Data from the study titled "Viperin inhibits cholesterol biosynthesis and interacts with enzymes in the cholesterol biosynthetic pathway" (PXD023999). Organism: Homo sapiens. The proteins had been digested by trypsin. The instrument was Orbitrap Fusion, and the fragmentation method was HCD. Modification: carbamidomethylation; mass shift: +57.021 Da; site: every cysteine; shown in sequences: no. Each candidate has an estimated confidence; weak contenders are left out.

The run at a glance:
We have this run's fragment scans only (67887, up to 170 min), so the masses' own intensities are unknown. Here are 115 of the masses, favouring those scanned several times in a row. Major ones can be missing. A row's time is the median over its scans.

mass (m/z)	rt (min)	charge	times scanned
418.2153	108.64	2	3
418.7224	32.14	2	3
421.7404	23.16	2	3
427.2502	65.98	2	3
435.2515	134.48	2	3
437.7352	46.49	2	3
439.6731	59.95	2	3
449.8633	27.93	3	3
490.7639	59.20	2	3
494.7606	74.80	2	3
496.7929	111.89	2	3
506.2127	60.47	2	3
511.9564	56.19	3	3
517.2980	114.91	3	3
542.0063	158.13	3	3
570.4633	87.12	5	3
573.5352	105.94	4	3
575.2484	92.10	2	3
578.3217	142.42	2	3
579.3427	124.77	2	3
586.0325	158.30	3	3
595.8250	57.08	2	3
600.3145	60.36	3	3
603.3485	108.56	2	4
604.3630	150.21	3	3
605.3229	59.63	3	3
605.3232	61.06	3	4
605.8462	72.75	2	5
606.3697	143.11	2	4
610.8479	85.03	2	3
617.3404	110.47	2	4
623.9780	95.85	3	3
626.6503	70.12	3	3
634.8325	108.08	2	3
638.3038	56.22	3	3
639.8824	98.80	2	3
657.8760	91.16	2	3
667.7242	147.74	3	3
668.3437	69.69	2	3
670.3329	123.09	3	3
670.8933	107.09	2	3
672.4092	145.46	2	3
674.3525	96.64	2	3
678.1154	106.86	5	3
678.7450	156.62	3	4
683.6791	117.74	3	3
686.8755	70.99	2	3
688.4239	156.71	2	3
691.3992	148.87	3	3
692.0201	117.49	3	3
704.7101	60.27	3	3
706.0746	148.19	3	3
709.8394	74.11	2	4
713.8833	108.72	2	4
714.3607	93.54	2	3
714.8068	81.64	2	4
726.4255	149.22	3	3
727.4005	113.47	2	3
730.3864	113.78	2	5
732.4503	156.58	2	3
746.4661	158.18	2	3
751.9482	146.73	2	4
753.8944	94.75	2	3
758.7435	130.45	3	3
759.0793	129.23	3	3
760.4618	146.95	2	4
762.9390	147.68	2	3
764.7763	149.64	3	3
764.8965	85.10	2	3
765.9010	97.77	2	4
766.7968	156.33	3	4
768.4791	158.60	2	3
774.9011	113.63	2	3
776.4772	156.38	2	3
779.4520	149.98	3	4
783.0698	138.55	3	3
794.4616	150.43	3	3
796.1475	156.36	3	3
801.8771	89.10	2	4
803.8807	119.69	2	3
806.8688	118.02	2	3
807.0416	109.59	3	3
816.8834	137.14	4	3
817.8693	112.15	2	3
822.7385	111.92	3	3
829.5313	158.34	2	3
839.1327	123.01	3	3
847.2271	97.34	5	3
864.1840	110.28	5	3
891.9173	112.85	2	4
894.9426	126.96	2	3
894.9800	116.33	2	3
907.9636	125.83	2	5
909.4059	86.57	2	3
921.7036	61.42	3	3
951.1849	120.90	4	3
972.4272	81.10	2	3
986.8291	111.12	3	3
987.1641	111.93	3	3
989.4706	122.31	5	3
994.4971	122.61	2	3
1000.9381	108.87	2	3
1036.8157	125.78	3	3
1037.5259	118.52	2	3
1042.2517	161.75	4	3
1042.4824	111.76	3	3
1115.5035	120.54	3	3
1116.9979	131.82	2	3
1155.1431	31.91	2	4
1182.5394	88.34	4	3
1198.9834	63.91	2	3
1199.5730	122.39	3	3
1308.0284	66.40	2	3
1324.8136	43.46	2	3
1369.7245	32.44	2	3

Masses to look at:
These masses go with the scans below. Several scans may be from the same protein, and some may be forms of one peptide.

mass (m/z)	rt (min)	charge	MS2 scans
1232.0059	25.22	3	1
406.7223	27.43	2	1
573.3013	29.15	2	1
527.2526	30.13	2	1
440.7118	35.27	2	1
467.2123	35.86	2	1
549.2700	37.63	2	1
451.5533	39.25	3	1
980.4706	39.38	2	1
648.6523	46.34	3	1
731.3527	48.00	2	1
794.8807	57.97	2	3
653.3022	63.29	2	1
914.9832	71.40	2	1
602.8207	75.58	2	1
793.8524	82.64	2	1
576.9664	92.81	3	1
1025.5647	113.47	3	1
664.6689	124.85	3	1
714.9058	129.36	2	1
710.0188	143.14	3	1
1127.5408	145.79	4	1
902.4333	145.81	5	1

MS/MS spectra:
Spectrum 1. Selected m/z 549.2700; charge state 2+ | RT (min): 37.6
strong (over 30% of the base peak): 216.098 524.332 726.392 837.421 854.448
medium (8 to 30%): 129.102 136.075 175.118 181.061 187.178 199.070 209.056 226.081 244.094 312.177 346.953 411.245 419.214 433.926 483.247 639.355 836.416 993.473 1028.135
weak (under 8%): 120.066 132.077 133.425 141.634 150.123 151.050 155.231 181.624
Putative peptide: NEQSDLVHR
Certainty: almost certain
Runners-up: none found
Source protein: 26S proteasome non-ATPase regulatory subunit 12 (PSMD12, O00232)
Fragment assignments: 175.12 is y1; 312.18 is y2; 411.25 is y3; 524.33 is y4; 639.36 is y5; 726.39 is y6; 854.45 is y7; 244.09 is b2; 837.42 is y7-NH3; 419.21 is y7-NH3(2+); 483.25 is y8-H2O(2+); 226.08 is b2-H2O; 216.10 is a2

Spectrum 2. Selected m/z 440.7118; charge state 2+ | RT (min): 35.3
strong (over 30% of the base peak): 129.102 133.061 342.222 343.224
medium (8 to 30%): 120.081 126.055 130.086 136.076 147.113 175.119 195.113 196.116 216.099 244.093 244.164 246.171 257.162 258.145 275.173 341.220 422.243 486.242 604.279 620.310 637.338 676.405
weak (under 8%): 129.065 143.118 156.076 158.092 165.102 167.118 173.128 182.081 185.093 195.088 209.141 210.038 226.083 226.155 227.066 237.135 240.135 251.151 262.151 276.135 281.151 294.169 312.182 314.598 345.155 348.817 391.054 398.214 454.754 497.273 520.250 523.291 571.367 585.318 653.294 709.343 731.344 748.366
Putative peptide: DQNTFQK
Certainty: almost certain
Runners-up: none found
Source protein: FAST kinase domain-containing protein 4 (TBRG4, Q969Z0)
Fragment assignments: 147.11 is y1; 275.17 is y2; 422.24 is y3; 523.29 is y4; 262.15 is y4(2+); 637.34 is y5; 244.09 is b2; 129.10 is y1-H2O; 130.09 is y1-NH3; 257.16 is y2-H2O; 258.15 is y2-NH3; 620.31 is y5-NH3; 748.37 is y6-NH3; 226.08 is b2-H2O; 227.07 is b2-NH3; 216.10 is a2; 120.08 is imm. F

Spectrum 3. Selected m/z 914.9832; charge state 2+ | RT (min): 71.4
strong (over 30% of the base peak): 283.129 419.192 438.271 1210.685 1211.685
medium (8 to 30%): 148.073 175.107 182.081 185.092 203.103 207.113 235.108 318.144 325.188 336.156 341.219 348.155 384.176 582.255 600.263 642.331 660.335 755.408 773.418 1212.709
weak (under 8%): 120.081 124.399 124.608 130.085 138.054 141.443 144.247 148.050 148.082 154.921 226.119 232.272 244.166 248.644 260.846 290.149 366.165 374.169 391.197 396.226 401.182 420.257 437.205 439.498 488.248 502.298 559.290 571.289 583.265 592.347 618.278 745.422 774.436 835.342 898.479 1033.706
Putative peptide: unknown

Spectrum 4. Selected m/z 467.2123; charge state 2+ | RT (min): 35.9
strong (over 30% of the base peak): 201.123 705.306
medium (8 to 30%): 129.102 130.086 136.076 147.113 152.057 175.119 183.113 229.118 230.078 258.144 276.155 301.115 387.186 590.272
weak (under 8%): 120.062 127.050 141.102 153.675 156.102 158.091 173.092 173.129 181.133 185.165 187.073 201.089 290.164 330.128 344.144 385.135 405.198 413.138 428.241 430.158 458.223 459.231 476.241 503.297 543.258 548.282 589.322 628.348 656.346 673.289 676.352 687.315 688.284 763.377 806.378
Putative peptide: DLDNAEEK
Certainty: almost certain
Runners-up: none found
Source protein: Rab GTPase-activating protein 1 (RABGAP1, Q9Y3P9)
Fragment assignments: 147.11 is y1; 276.16 is y2; 405.20 is y3; 476.24 is y4; 590.27 is y5; 705.31 is y6; 229.12 is b2; 344.14 is b3; 129.10 is y1-H2O; 130.09 is y1-NH3; 258.14 is y2-H2O; 387.19 is y3-H2O; 458.22 is y4-H2O; 688.28 is y6-NH3; 201.12 is a2; 173.09 is int(AE-CO); 201.09 is int(AE); 230.08 is int(DN); 301.12 is int(DNA); 330.13 is int(AEE); 430.16 is int(DNAE)

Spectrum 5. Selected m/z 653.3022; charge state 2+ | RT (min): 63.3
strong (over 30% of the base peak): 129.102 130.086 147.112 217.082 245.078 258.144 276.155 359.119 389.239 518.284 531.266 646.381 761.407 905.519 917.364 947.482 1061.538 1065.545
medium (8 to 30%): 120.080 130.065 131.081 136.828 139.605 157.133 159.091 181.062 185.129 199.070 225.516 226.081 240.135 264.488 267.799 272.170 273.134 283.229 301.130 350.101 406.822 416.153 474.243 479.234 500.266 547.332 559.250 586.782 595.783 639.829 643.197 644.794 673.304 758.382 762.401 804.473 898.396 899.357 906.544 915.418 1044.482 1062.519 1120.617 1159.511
Putative peptide: DENWDKEIEK
Certainty: almost certain
Runners-up: none found
Source protein: Synapse-associated protein 1 (SYAP1, Q96A49)
Fragment assignments: 147.11 is y1; 276.16 is y2; 389.24 is y3; 518.28 is y4; 646.38 is y5; 761.41 is y6; 947.48 is y7; 474.24 is y7(2+); 1061.54 is y8; 531.27 is y8(2+); 595.78 is y9(2+); 245.08 is b2; 359.12 is b3; 917.36 is b7; 1159.51 is b9; 129.10 is y1-H2O; 130.09 is y1-NH3; 258.14 is y2-H2O; 500.27 is y4-H2O; 1044.48 is y8-NH3; 586.78 is y9-H2O(2+); 643.20 is b5-NH3; 899.36 is b7-H2O; 217.08 is a2; 644.79 is parent-NH3(2+); 273.13 is int(NW-CO); 301.13 is int(NW); 416.15 is int(NWD); 559.25 is int(WDKE); 159.09 is imm. W

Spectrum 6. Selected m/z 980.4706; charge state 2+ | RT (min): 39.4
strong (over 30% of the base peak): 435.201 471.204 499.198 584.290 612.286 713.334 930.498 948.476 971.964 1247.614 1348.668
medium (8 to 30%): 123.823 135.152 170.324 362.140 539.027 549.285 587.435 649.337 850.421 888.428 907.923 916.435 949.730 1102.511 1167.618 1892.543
Putative peptide: M[+15.9949]DVHITPGTHASEHAVNK
Certainty: about even
Runners-up: none found
Source protein: Cytosolic iron-sulfur assembly component 2B (CIAO2B, Q9Y3D0), if the peptide is right
Fragment assignments: 1247.61 is y12; 1348.67 is y13; 362.14 is b3; 499.20 is b4; 612.29 is b5; 713.33 is b6; 435.20 is b4-CH4SO; 649.34 is b6-CH4SO; 471.20 is a4; 584.29 is a5; 948.48 is parent-CH4SO(2+); 971.96 is parent-NH3(2+)

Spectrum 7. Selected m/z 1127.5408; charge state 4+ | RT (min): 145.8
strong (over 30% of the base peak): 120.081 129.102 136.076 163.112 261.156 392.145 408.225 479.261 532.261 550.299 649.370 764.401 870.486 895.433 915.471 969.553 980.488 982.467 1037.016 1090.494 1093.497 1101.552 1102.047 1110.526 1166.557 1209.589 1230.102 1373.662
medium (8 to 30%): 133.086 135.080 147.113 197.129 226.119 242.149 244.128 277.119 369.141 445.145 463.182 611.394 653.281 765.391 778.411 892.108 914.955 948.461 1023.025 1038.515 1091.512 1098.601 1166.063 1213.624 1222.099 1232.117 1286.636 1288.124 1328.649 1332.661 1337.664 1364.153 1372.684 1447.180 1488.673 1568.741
Putative peptide: KLQIQCVVEDDKVGTDMLEEQITAFEDYVQSMDVAAFNK
Certainty: almost certain
Runners-up: none found
Source protein: Elongation factor 1-beta (EEF1B2, P24534)
Fragment assignments: 147.11 is y1; 261.16 is y2; 408.23 is y3; 479.26 is y4; 550.30 is y5; 649.37 is y6; 764.40 is y7; 895.43 is y8; 982.47 is y9; 1110.53 is y10; 1209.59 is y11; 611.39 is b5; 870.49 is b7; 969.55 is b8; 1098.60 is b9; 1213.62 is b10; 1328.65 is b11; 778.41 is b13(2+); 914.96 is b16(2+); 980.49 is b17(2+); 1037.02 is b18(2+); 1101.55 is b19(2+); 1166.06 is b20(2+); 1230.10 is b21(2+); 1286.64 is b22(2+); 129.10 is y1-H2O; 244.13 is y2-NH3; 1093.50 is y10-NH3; 1364.15 is b24-NH3(2+); 242.15 is int(LQ); 277.12 is int(FE); 392.15 is int(FED); 463.18 is int(AFED); 120.08 is imm. F; 136.08 is imm. Y; 1102.05 is b19(2+) M+1; 1166.56 is b20(2+) M+1

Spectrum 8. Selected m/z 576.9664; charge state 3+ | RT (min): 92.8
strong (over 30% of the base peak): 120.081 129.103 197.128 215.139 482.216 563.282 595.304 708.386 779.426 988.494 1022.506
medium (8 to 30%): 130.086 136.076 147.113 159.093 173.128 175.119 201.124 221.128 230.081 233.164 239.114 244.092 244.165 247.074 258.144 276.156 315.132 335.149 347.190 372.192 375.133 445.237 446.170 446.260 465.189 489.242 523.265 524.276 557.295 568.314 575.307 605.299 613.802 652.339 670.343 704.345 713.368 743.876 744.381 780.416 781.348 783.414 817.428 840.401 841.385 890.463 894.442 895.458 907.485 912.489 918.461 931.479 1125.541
Putative peptide: ELFLTHGNLEEVAEK
Certainty: almost certain
Runners-up: none found
Source protein: HAUS augmin-like complex subunit 3 (HAUS3, Q68CZ6)
Fragment assignments: 147.11 is y1; 276.16 is y2; 347.19 is y3; 446.26 is y4; 575.31 is y5; 704.35 is y6; 817.43 is y7; 931.48 is y8; 988.49 is y9; 1125.54 is y10; 563.28 is y10(2+); 613.80 is y11(2+); 670.34 is y12(2+); 743.88 is y13(2+); 129.10 is y1-H2O; 130.09 is y1-NH3; 258.14 is y2-H2O; 557.30 is y5-H2O; 605.30 is y11-NH3(2+); 372.19 is b3-H2O; 780.42 is b7-H2O; 894.44 is b8-H2O; 215.14 is a2; 120.08 is imm. F

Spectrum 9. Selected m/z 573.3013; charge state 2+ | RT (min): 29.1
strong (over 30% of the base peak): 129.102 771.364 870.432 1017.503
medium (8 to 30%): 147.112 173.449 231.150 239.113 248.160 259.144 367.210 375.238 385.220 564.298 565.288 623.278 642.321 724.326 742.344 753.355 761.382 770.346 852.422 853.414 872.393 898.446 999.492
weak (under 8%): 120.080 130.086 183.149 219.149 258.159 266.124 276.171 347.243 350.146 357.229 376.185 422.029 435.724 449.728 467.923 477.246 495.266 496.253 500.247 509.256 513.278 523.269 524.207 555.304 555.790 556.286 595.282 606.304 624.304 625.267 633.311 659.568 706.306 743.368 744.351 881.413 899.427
Putative peptide: KFVEEQHTK
Certainty: almost certain
Runners-up: none found
Source protein: Synapse-associated protein 1 (SYAP1, Q96A49)
Fragment assignments: 147.11 is y1; 248.16 is y2; 385.22 is y3; 513.28 is y4; 642.32 is y5; 771.36 is y6; 870.43 is y7; 435.72 is y7(2+); 1017.50 is y8; 509.26 is y8(2+); 276.17 is b2; 375.24 is b3; 761.38 is b6; 898.45 is b7; 449.73 is b7(2+); 999.49 is b8; 500.25 is b8(2+); 129.10 is y1-H2O; 130.09 is y1-NH3; 367.21 is y3-H2O; 495.27 is y4-H2O; 496.25 is y4-NH3; 624.30 is y5-H2O; 753.36 is y6-H2O; 852.42 is y7-H2O; 853.41 is y7-NH3; 258.16 is b2-H2O; 259.14 is b2-NH3; 357.23 is b3-H2O; 743.37 is b6-H2O; 744.35 is b6-NH3; 881.41 is b7-NH3; 347.24 is a3; 564.30 is parent-H2O(2+); 239.11 is int(HT); 266.12 is int(QH); 376.19 is int(FVE); 524.21 is int(EEQH); 120.08 is imm. F

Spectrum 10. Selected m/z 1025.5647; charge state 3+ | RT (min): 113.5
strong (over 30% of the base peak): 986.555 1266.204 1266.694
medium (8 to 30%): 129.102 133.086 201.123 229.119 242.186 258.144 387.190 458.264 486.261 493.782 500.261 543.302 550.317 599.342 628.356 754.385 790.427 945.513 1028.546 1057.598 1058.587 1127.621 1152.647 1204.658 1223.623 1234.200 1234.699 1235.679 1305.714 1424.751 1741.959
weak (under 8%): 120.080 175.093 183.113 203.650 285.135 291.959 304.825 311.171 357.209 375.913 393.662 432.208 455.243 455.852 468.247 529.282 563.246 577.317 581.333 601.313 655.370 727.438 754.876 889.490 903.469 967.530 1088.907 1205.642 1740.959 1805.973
Putative peptide: VTLLDLM[+15.9949]IAKITSDEPLTKDDIPVFLR at M+2
Certainty: less likely
Runners-up: none found
Source protein: Ataxin-10 (ATXN10, Q9UBB4), if the peptide is right
Fragment assignments: 1266.20 is y22(2+); 201.12 is b2; 986.56 is b9; 727.44 is y6-NH3; 543.30 is y9-NH3(2+); 1127.62 is y20-NH3(2+); 1234.20 is y22-CH4SO(2+); 183.11 is b2-H2O; 458.26 is int(LTKD); 120.08 is imm. F; 1234.70 is y22-CH4SO(2+) M+1

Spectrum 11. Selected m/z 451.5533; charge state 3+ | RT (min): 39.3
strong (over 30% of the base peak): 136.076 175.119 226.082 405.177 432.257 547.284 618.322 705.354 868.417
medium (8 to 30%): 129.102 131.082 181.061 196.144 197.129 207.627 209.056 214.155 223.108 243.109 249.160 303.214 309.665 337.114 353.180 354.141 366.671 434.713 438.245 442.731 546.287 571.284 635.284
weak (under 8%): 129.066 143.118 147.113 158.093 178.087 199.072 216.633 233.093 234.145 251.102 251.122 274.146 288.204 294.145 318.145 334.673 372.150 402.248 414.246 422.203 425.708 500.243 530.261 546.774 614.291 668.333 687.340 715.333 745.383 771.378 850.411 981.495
Putative peptide: ENQIYSADEKR
Certainty: almost certain
Runners-up: none found
Source protein: NF-kappa-B-activating protein (NKAP, Q8N5F7) (or a close relative)
Fragment assignments: 175.12 is y1; 303.21 is y2; 432.26 is y3; 216.63 is y3(2+); 547.28 is y4; 274.15 is y4(2+); 618.32 is y5; 309.67 is y5(2+); 705.35 is y6; 353.18 is y6(2+); 868.42 is y7; 434.71 is y7(2+); 981.50 is y8; 372.15 is b3; 158.09 is y1-NH3; 414.25 is y3-H2O; 207.63 is y3-H2O(2+); 530.26 is y4-NH3; 687.34 is y6-H2O; 850.41 is y7-H2O; 425.71 is y7-H2O(2+); 546.77 is y9-NH3(2+); 226.08 is b2-H2O; 354.14 is b3-H2O; 223.11 is int(YS-CO); 233.09 is int(YS-H2O); 243.11 is int(NQ); 251.10 is int(YS); 136.08 is imm. Y

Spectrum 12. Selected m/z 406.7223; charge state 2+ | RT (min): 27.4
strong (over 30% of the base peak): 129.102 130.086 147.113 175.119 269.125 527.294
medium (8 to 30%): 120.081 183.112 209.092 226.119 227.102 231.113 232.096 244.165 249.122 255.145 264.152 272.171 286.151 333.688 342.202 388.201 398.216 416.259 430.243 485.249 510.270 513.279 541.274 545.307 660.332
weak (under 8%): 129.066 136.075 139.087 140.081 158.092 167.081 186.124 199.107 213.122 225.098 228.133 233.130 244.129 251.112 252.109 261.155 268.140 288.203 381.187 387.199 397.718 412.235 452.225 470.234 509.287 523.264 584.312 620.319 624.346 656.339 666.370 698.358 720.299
Putative peptide: ERPSAPR
Certainty: almost certain
Runners-up: none found
Source protein: NF-kappa-B-activating protein (NKAP, Q8N5F7)
Fragment assignments: 175.12 is y1; 272.17 is y2; 430.24 is y4; 527.29 is y5; 264.15 is y5(2+); 342.20 is y6(2+); 286.15 is b2; 470.23 is b4; 541.27 is b5; 158.09 is y1-NH3; 255.15 is y2-NH3; 412.24 is y4-H2O; 509.29 is y5-H2O; 510.27 is y5-NH3; 666.37 is y6-NH3; 333.69 is y6-NH3(2+); 268.14 is b2-H2O; 269.13 is b2-NH3; 452.23 is b4-H2O; 523.26 is b5-H2O; 620.32 is b6-H2O; 513.28 is a5; 397.72 is parent-H2O(2+); 398.22 is parent-NH3(2+)

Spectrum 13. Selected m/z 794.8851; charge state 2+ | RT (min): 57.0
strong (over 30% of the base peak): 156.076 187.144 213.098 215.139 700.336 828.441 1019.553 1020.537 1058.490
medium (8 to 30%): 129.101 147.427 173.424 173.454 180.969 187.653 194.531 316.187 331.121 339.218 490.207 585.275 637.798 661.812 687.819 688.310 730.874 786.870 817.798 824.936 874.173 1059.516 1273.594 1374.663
Putative peptide: TLTSQDDKPLNYGH
Certainty: almost certain
Runners-up: none found
Source protein: NF-kappa-B-activating protein (NKAP, Q8N5F7)
Fragment assignments: 156.08 is y1; 213.10 is y2; 490.21 is y4; 700.34 is y6; 828.44 is y7; 1058.49 is y9; 1273.59 is y11; 687.82 is y12(2+); 215.14 is b2; 316.19 is b3; 585.28 is y10-NH3(2+); 187.14 is a2

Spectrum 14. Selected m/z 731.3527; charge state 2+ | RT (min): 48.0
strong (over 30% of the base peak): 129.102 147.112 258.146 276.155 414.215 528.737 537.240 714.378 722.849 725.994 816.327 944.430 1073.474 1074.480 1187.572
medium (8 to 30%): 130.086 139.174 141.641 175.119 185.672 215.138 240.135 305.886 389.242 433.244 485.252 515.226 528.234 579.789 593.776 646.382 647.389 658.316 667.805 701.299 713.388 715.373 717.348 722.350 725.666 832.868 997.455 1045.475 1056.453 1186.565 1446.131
Compared with scan 5, this peptide measures about 156.10 Da heavier. The peaks in common include scan 5's y1, y2, y3 and y5. Moved by the same mass: scan 5's b3 to 515.23 (b4 here), b7 to 1073.47 (b8 here).
Putative peptide: RDENWDKEIEK
Certainty: almost certain
Runners-up: none found
Source protein: Synapse-associated protein 1 (SYAP1, Q96A49)
Fragment assignments: 147.11 is y1; 276.16 is y2; 389.24 is y3; 646.38 is y5; 515.23 is b4; 701.30 is b5; 816.33 is b6; 944.43 is b7; 1073.47 is b8; 537.24 is b8(2+); 1186.57 is b9; 593.78 is b9(2+); 658.32 is b10(2+); 129.10 is y1-H2O; 130.09 is y1-NH3; 258.15 is y2-H2O; 1056.45 is b8-NH3; 528.23 is b8-H2O(2+); 1045.48 is a8; 722.35 is parent-H2O(2+); 722.85 is parent-NH3(2+); 1074.48 is b8 M+1; 1187.57 is b9 M+1

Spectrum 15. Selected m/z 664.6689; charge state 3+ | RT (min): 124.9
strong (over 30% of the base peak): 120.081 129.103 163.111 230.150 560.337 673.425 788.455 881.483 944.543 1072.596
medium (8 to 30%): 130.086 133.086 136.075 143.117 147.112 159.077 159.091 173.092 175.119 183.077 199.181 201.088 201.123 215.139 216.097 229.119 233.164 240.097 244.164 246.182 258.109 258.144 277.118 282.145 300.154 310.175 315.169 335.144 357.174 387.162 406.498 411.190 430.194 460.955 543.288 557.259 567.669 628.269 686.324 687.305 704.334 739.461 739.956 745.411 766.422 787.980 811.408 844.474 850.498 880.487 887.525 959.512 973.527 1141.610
Putative peptide: EAVEQFESQGVDLSNIVK
Certainty: almost certain
Runners-up: none found
Source protein: Armadillo repeat-containing protein 6 (ARMC6, Q6NXE6)
Fragment assignments: 147.11 is y1; 246.18 is y2; 560.34 is y5; 673.43 is y6; 788.46 is y7; 887.53 is y8; 944.54 is y9; 1072.60 is y10; 201.09 is b2; 300.15 is b3; 557.26 is b5; 704.33 is b6; 129.10 is y1-H2O; 130.09 is y1-NH3; 1141.61 is y11-H2O; 183.08 is b2-H2O; 282.15 is b3-H2O; 411.19 is b4-H2O; 686.32 is b6-H2O; 687.31 is b6-NH3; 173.09 is a2; 201.12 is int(LS); 216.10 is int(SQ); 229.12 is int(VE); 240.10 is int(EQ-H2O); 258.11 is int(EQ); 277.12 is int(FE); 315.17 is int(LSN); 430.19 is int(DLSN); 120.08 is imm. F

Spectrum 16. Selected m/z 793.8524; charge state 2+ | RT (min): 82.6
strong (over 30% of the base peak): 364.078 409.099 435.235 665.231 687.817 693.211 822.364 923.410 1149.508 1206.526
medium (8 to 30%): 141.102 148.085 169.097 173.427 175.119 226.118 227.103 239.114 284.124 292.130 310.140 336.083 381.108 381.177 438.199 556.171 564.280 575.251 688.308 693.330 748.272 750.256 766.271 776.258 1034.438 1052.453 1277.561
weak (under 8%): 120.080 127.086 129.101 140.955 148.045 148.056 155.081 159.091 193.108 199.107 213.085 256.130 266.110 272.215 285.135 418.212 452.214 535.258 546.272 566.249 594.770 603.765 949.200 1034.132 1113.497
Putative peptide: [-17.0265]-QTPAGPETEEEPYR
Certainty: almost certain
Runners-up: none found
Source protein: Metaxin-1 (MTX1, Q13505)
Fragment assignments: 175.12 is y1; 435.24 is y3; 564.28 is y4; 693.33 is y5; 822.36 is y6; 923.41 is y7; 1052.45 is y8; 1149.51 is y9; 575.25 is y9(2+); 1206.53 is y10; 603.77 is y10(2+); 1277.56 is y11; 687.82 is y12(2+); 213.09 is b2; 310.14 is b3; 381.18 is b4; 438.20 is b5; 535.26 is b6; 418.21 is y3-NH3; 546.27 is y4-H2O; 1034.44 is y8-H2O; 566.25 is y9-H2O(2+); 594.77 is y10-H2O(2+); 292.13 is b3-H2O; 127.09 is int(GP-CO); 141.10 is int(PA-CO); 155.08 is int(GP); 169.10 is int(PA); 199.11 is int(TP); 226.12 is int(PAG); 227.10 is int(PE); 284.12 is int(GPE); 452.21 is int(PAGPE)

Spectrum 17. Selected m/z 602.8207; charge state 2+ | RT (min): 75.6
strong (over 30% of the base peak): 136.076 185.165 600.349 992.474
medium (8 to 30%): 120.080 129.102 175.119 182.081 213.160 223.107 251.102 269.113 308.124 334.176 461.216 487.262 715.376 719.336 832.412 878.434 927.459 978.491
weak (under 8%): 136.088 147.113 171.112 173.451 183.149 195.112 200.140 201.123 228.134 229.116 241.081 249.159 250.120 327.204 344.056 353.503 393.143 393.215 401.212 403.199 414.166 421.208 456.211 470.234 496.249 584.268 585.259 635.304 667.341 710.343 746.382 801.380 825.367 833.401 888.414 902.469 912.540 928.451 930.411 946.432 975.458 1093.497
Putative peptide: VINYDLPTNR
Certainty: almost certain
Runners-up: none found
Source protein: Eukaryotic initiation factor 4A-I (EIF4A1, P60842) (or a close relative)
Fragment assignments: 175.12 is y1; 487.26 is y4; 600.35 is y5; 715.38 is y6; 878.43 is y7; 992.47 is y8; 213.16 is b2; 327.20 is b3; 470.23 is y4-NH3; 975.46 is y8-NH3; 185.17 is a2; 200.14 is int(IN-CO); 201.12 is int(DL-CO); 228.13 is int(IN); 229.12 is int(DL); 393.14 is int(NYD); 136.08 is imm. Y

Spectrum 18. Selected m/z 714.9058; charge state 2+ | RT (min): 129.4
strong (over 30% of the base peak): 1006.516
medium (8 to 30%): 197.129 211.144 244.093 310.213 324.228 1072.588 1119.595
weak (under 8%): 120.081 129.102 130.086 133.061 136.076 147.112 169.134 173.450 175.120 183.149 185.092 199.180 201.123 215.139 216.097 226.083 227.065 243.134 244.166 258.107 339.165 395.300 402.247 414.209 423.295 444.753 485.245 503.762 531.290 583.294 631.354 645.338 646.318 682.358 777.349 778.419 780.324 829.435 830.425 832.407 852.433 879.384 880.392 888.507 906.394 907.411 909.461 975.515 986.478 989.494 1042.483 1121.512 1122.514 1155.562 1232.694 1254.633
Putative peptide: VPIIPMFTQNIR
Certainty: almost certain
Runners-up: none found
Source protein: DGAT1/2-independent enzyme synthesizing storage lipids (TMEM68, Q96MH6)
Fragment assignments: 175.12 is y1; 402.25 is y3; 631.35 is y5; 778.42 is y6; 909.46 is y7; 1006.52 is y8; 503.76 is y8(2+); 1119.60 is y9; 1232.69 is y10; 197.13 is b2; 310.21 is b3; 423.30 is b4; 989.49 is y8-NH3; 169.13 is a2; 395.30 is a4; 183.15 is int(PI-CO); 211.14 is int(PI); 324.23 is int(PII); 120.08 is imm. F

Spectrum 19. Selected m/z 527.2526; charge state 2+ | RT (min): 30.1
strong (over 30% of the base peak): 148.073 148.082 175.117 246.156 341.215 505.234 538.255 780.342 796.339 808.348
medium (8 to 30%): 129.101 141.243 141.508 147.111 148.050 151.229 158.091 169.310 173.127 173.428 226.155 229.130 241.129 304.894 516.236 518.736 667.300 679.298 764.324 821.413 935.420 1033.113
Putative peptide: TREEYEAR
Certainty: almost certain
Runners-up: none found
Source protein: Tyrosine-protein kinase BAZ1B (BAZ1B, Q9UIG0)
Fragment assignments: 175.12 is y1; 246.16 is y2; 538.26 is y4; 667.30 is y5; 796.34 is y6; 516.24 is b4; 679.30 is b5; 808.35 is b6; 158.09 is y1-NH3; 229.13 is y2-NH3; 935.42 is y7-NH3; 241.13 is b2-NH3; 780.34 is a6; 518.74 is parent-NH3(2+)

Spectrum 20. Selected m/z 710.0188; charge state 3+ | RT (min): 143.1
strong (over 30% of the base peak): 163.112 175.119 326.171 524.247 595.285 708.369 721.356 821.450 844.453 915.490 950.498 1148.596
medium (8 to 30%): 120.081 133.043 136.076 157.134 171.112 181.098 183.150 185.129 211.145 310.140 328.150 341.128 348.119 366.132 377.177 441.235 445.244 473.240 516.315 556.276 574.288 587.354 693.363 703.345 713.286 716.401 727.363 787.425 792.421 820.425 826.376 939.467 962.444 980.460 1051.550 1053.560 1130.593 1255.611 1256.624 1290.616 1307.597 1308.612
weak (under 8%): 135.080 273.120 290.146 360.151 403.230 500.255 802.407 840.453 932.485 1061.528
Putative peptide: PLDFTFVCPTEIIAFSDR
Certainty: almost certain
Runners-up: none found
Source protein: Peroxiredoxin-1 (PRDX1, Q06830)
Fragment assignments: 175.12 is y1; 290.15 is y2; 377.18 is y3; 524.25 is y4; 595.29 is y5; 708.37 is y6; 821.45 is y7; 950.50 is y8; 1051.55 is y9; 1148.60 is y10; 211.15 is b2; 326.17 is b3; 473.24 is b4; 574.29 is b5; 721.36 is b6; 820.43 is b7; 980.46 is b8; 1307.60 is b11; 273.12 is y2-NH3; 360.15 is y3-NH3; 932.49 is y8-H2O; 1130.59 is y10-H2O; 1290.62 is y11-H2O; 556.28 is b5-H2O; 703.35 is b6-H2O; 802.41 is b7-H2O; 962.44 is b8-H2O; 183.15 is a2; 445.24 is a4; 693.36 is a6; 157.13 is int(IA-CO); 185.13 is int(IA); 310.14 is int(PTE-H2O); 328.15 is int(PTE); 441.24 is int(PTEI); 120.08 is imm. F; 133.04 is imm. C(cam)

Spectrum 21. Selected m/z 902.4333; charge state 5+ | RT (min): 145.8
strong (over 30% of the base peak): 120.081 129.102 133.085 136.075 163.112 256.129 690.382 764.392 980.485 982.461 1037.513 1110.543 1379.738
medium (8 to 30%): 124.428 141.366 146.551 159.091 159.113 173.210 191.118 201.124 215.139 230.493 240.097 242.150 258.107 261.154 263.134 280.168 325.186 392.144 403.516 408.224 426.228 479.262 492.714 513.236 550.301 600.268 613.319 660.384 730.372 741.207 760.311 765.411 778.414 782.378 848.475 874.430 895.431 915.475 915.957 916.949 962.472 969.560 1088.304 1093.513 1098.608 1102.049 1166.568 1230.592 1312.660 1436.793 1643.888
Putative peptide: KLQIQCVVEDDKVGTDMLEEQITAFEDYVQSMDVAAFNK at M+1
Certainty: highly likely
Runners-up: none found
Source protein: Elongation factor 1-beta (EEF1B2, P24534)
Fragment assignments: 261.15 is y2; 408.22 is y3; 479.26 is y4; 550.30 is y5; 325.19 is y6(2+); 764.39 is y7; 895.43 is y8; 982.46 is y9; 1110.54 is y10; 969.56 is b8; 1098.61 is b9; 778.41 is b13(2+); 980.49 is b17(2+); 129.10 is y1-H2O; 1093.51 is y10-NH3; 242.15 is int(VAA); 392.14 is int(FED); 120.08 is imm. F; 136.08 is imm. Y

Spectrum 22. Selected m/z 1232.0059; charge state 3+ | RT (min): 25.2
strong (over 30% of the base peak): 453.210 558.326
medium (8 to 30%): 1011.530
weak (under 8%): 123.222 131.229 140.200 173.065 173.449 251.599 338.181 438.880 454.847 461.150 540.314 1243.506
Putative peptide: unassigned

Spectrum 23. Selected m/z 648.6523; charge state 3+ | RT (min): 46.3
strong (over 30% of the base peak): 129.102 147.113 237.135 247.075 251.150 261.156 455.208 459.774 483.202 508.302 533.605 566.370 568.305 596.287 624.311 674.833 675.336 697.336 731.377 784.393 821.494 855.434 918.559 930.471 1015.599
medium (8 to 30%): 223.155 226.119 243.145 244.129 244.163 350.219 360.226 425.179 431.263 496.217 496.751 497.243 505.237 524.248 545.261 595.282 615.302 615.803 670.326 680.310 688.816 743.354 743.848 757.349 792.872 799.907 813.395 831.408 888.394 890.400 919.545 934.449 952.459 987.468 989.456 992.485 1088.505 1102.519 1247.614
Putative peptide: MDVHITPGTHASEHAVNK
Certainty: almost certain
Runners-up: none found
Source protein: Cytosolic iron-sulfur assembly component 2B (CIAO2B, Q9Y3D0)
Fragment assignments: 147.11 is y1; 261.16 is y2; 360.23 is y3; 431.26 is y4; 784.39 is y7; 855.43 is y8; 992.49 is y9; 496.75 is y9(2+); 1247.61 is y12; 624.31 is y12(2+); 674.83 is y13(2+); 731.38 is y14(2+); 799.91 is y15(2+); 533.61 is y15(3+); 247.08 is b2; 483.20 is b4; 596.29 is b5; 697.34 is b6; 952.46 is b9; 545.26 is b10(2+); 688.82 is b13(2+); 757.35 is b14(2+); 792.87 is b15(2+); 129.10 is y1-H2O; 244.13 is y2-NH3; 615.80 is y12-NH3(2+); 934.45 is b9-H2O; 455.21 is a4; 223.16 is int(HI-CO); 237.14 is int(VH); 251.15 is int(HI); 350.22 is int(VHI); 425.18 is int(HASE); 675.34 is y13(2+) M+1
Looks chimeric with: NKPGPYSSVPPPSAPPPKK [z=3] - 243.15 is b2; 566.37 is y5; 821.49 is y8; 930.47 is b9; 1015.60 is y10

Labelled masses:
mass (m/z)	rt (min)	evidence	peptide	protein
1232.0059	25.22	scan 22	unlabelled	-
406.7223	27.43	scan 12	ERPSAPR	NKAP
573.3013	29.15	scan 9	KFVEEQHTK	SYAP1
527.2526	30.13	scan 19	TREEYEAR	BAZ1B
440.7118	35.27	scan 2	DQNTFQK	TBRG4
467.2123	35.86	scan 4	DLDNAEEK	RABGAP1
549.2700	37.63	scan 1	NEQSDLVHR	PSMD12
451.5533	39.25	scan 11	ENQIYSADEKR	NKAP (or a close relative)
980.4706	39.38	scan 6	M[+15.9949]DVHITPGTHASEHAVNK (uncertain)	CIAO2B, if the peptide is right
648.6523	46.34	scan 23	MDVHITPGTHASEHAVNK	CIAO2B
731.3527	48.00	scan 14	RDENWDKEIEK	SYAP1
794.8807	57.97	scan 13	TLTSQDDKPLNYGH	NKAP
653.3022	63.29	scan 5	DENWDKEIEK	SYAP1
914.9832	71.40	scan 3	unlabelled	-
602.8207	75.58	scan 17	VINYDLPTNR	EIF4A1 (or a close relative)
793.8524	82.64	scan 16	[-17.0265]-QTPAGPETEEEPYR	MTX1
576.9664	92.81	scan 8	ELFLTHGNLEEVAEK	HAUS3
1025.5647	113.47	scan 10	VTLLDLM[+15.9949]IAKITSDEPLTKDDIPVFLR at M+2 (only a guess)	ATXN10, if the peptide is right
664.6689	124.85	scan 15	EAVEQFESQGVDLSNIVK	ARMC6
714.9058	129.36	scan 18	VPIIPMFTQNIR	TMEM68
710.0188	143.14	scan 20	PLDFTFVCPTEIIAFSDR	PRDX1
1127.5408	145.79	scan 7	KLQIQCVVEDDKVGTDMLEEQITAFEDYVQSMDVAAFNK	EEF1B2
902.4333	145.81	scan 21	KLQIQCVVEDDKVGTDMLEEQITAFEDYVQSMDVAAFNK at M+1	EEF1B2

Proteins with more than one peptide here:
- Scans 5, 9 and 14: 3 peptides of Synapse-associated protein 1 (SYAP1, Q96A49). These scans cover residues 110-118 and 336-346 of its 352 residues.
- Scans 11, 12 and 13: 3 peptides of NF-kappa-B-activating protein (NKAP, Q8N5F7). These scans cover residues 82-88, 298-311 and 370-380 of its 415 residues. 1 of the peptides could also come from a close relative.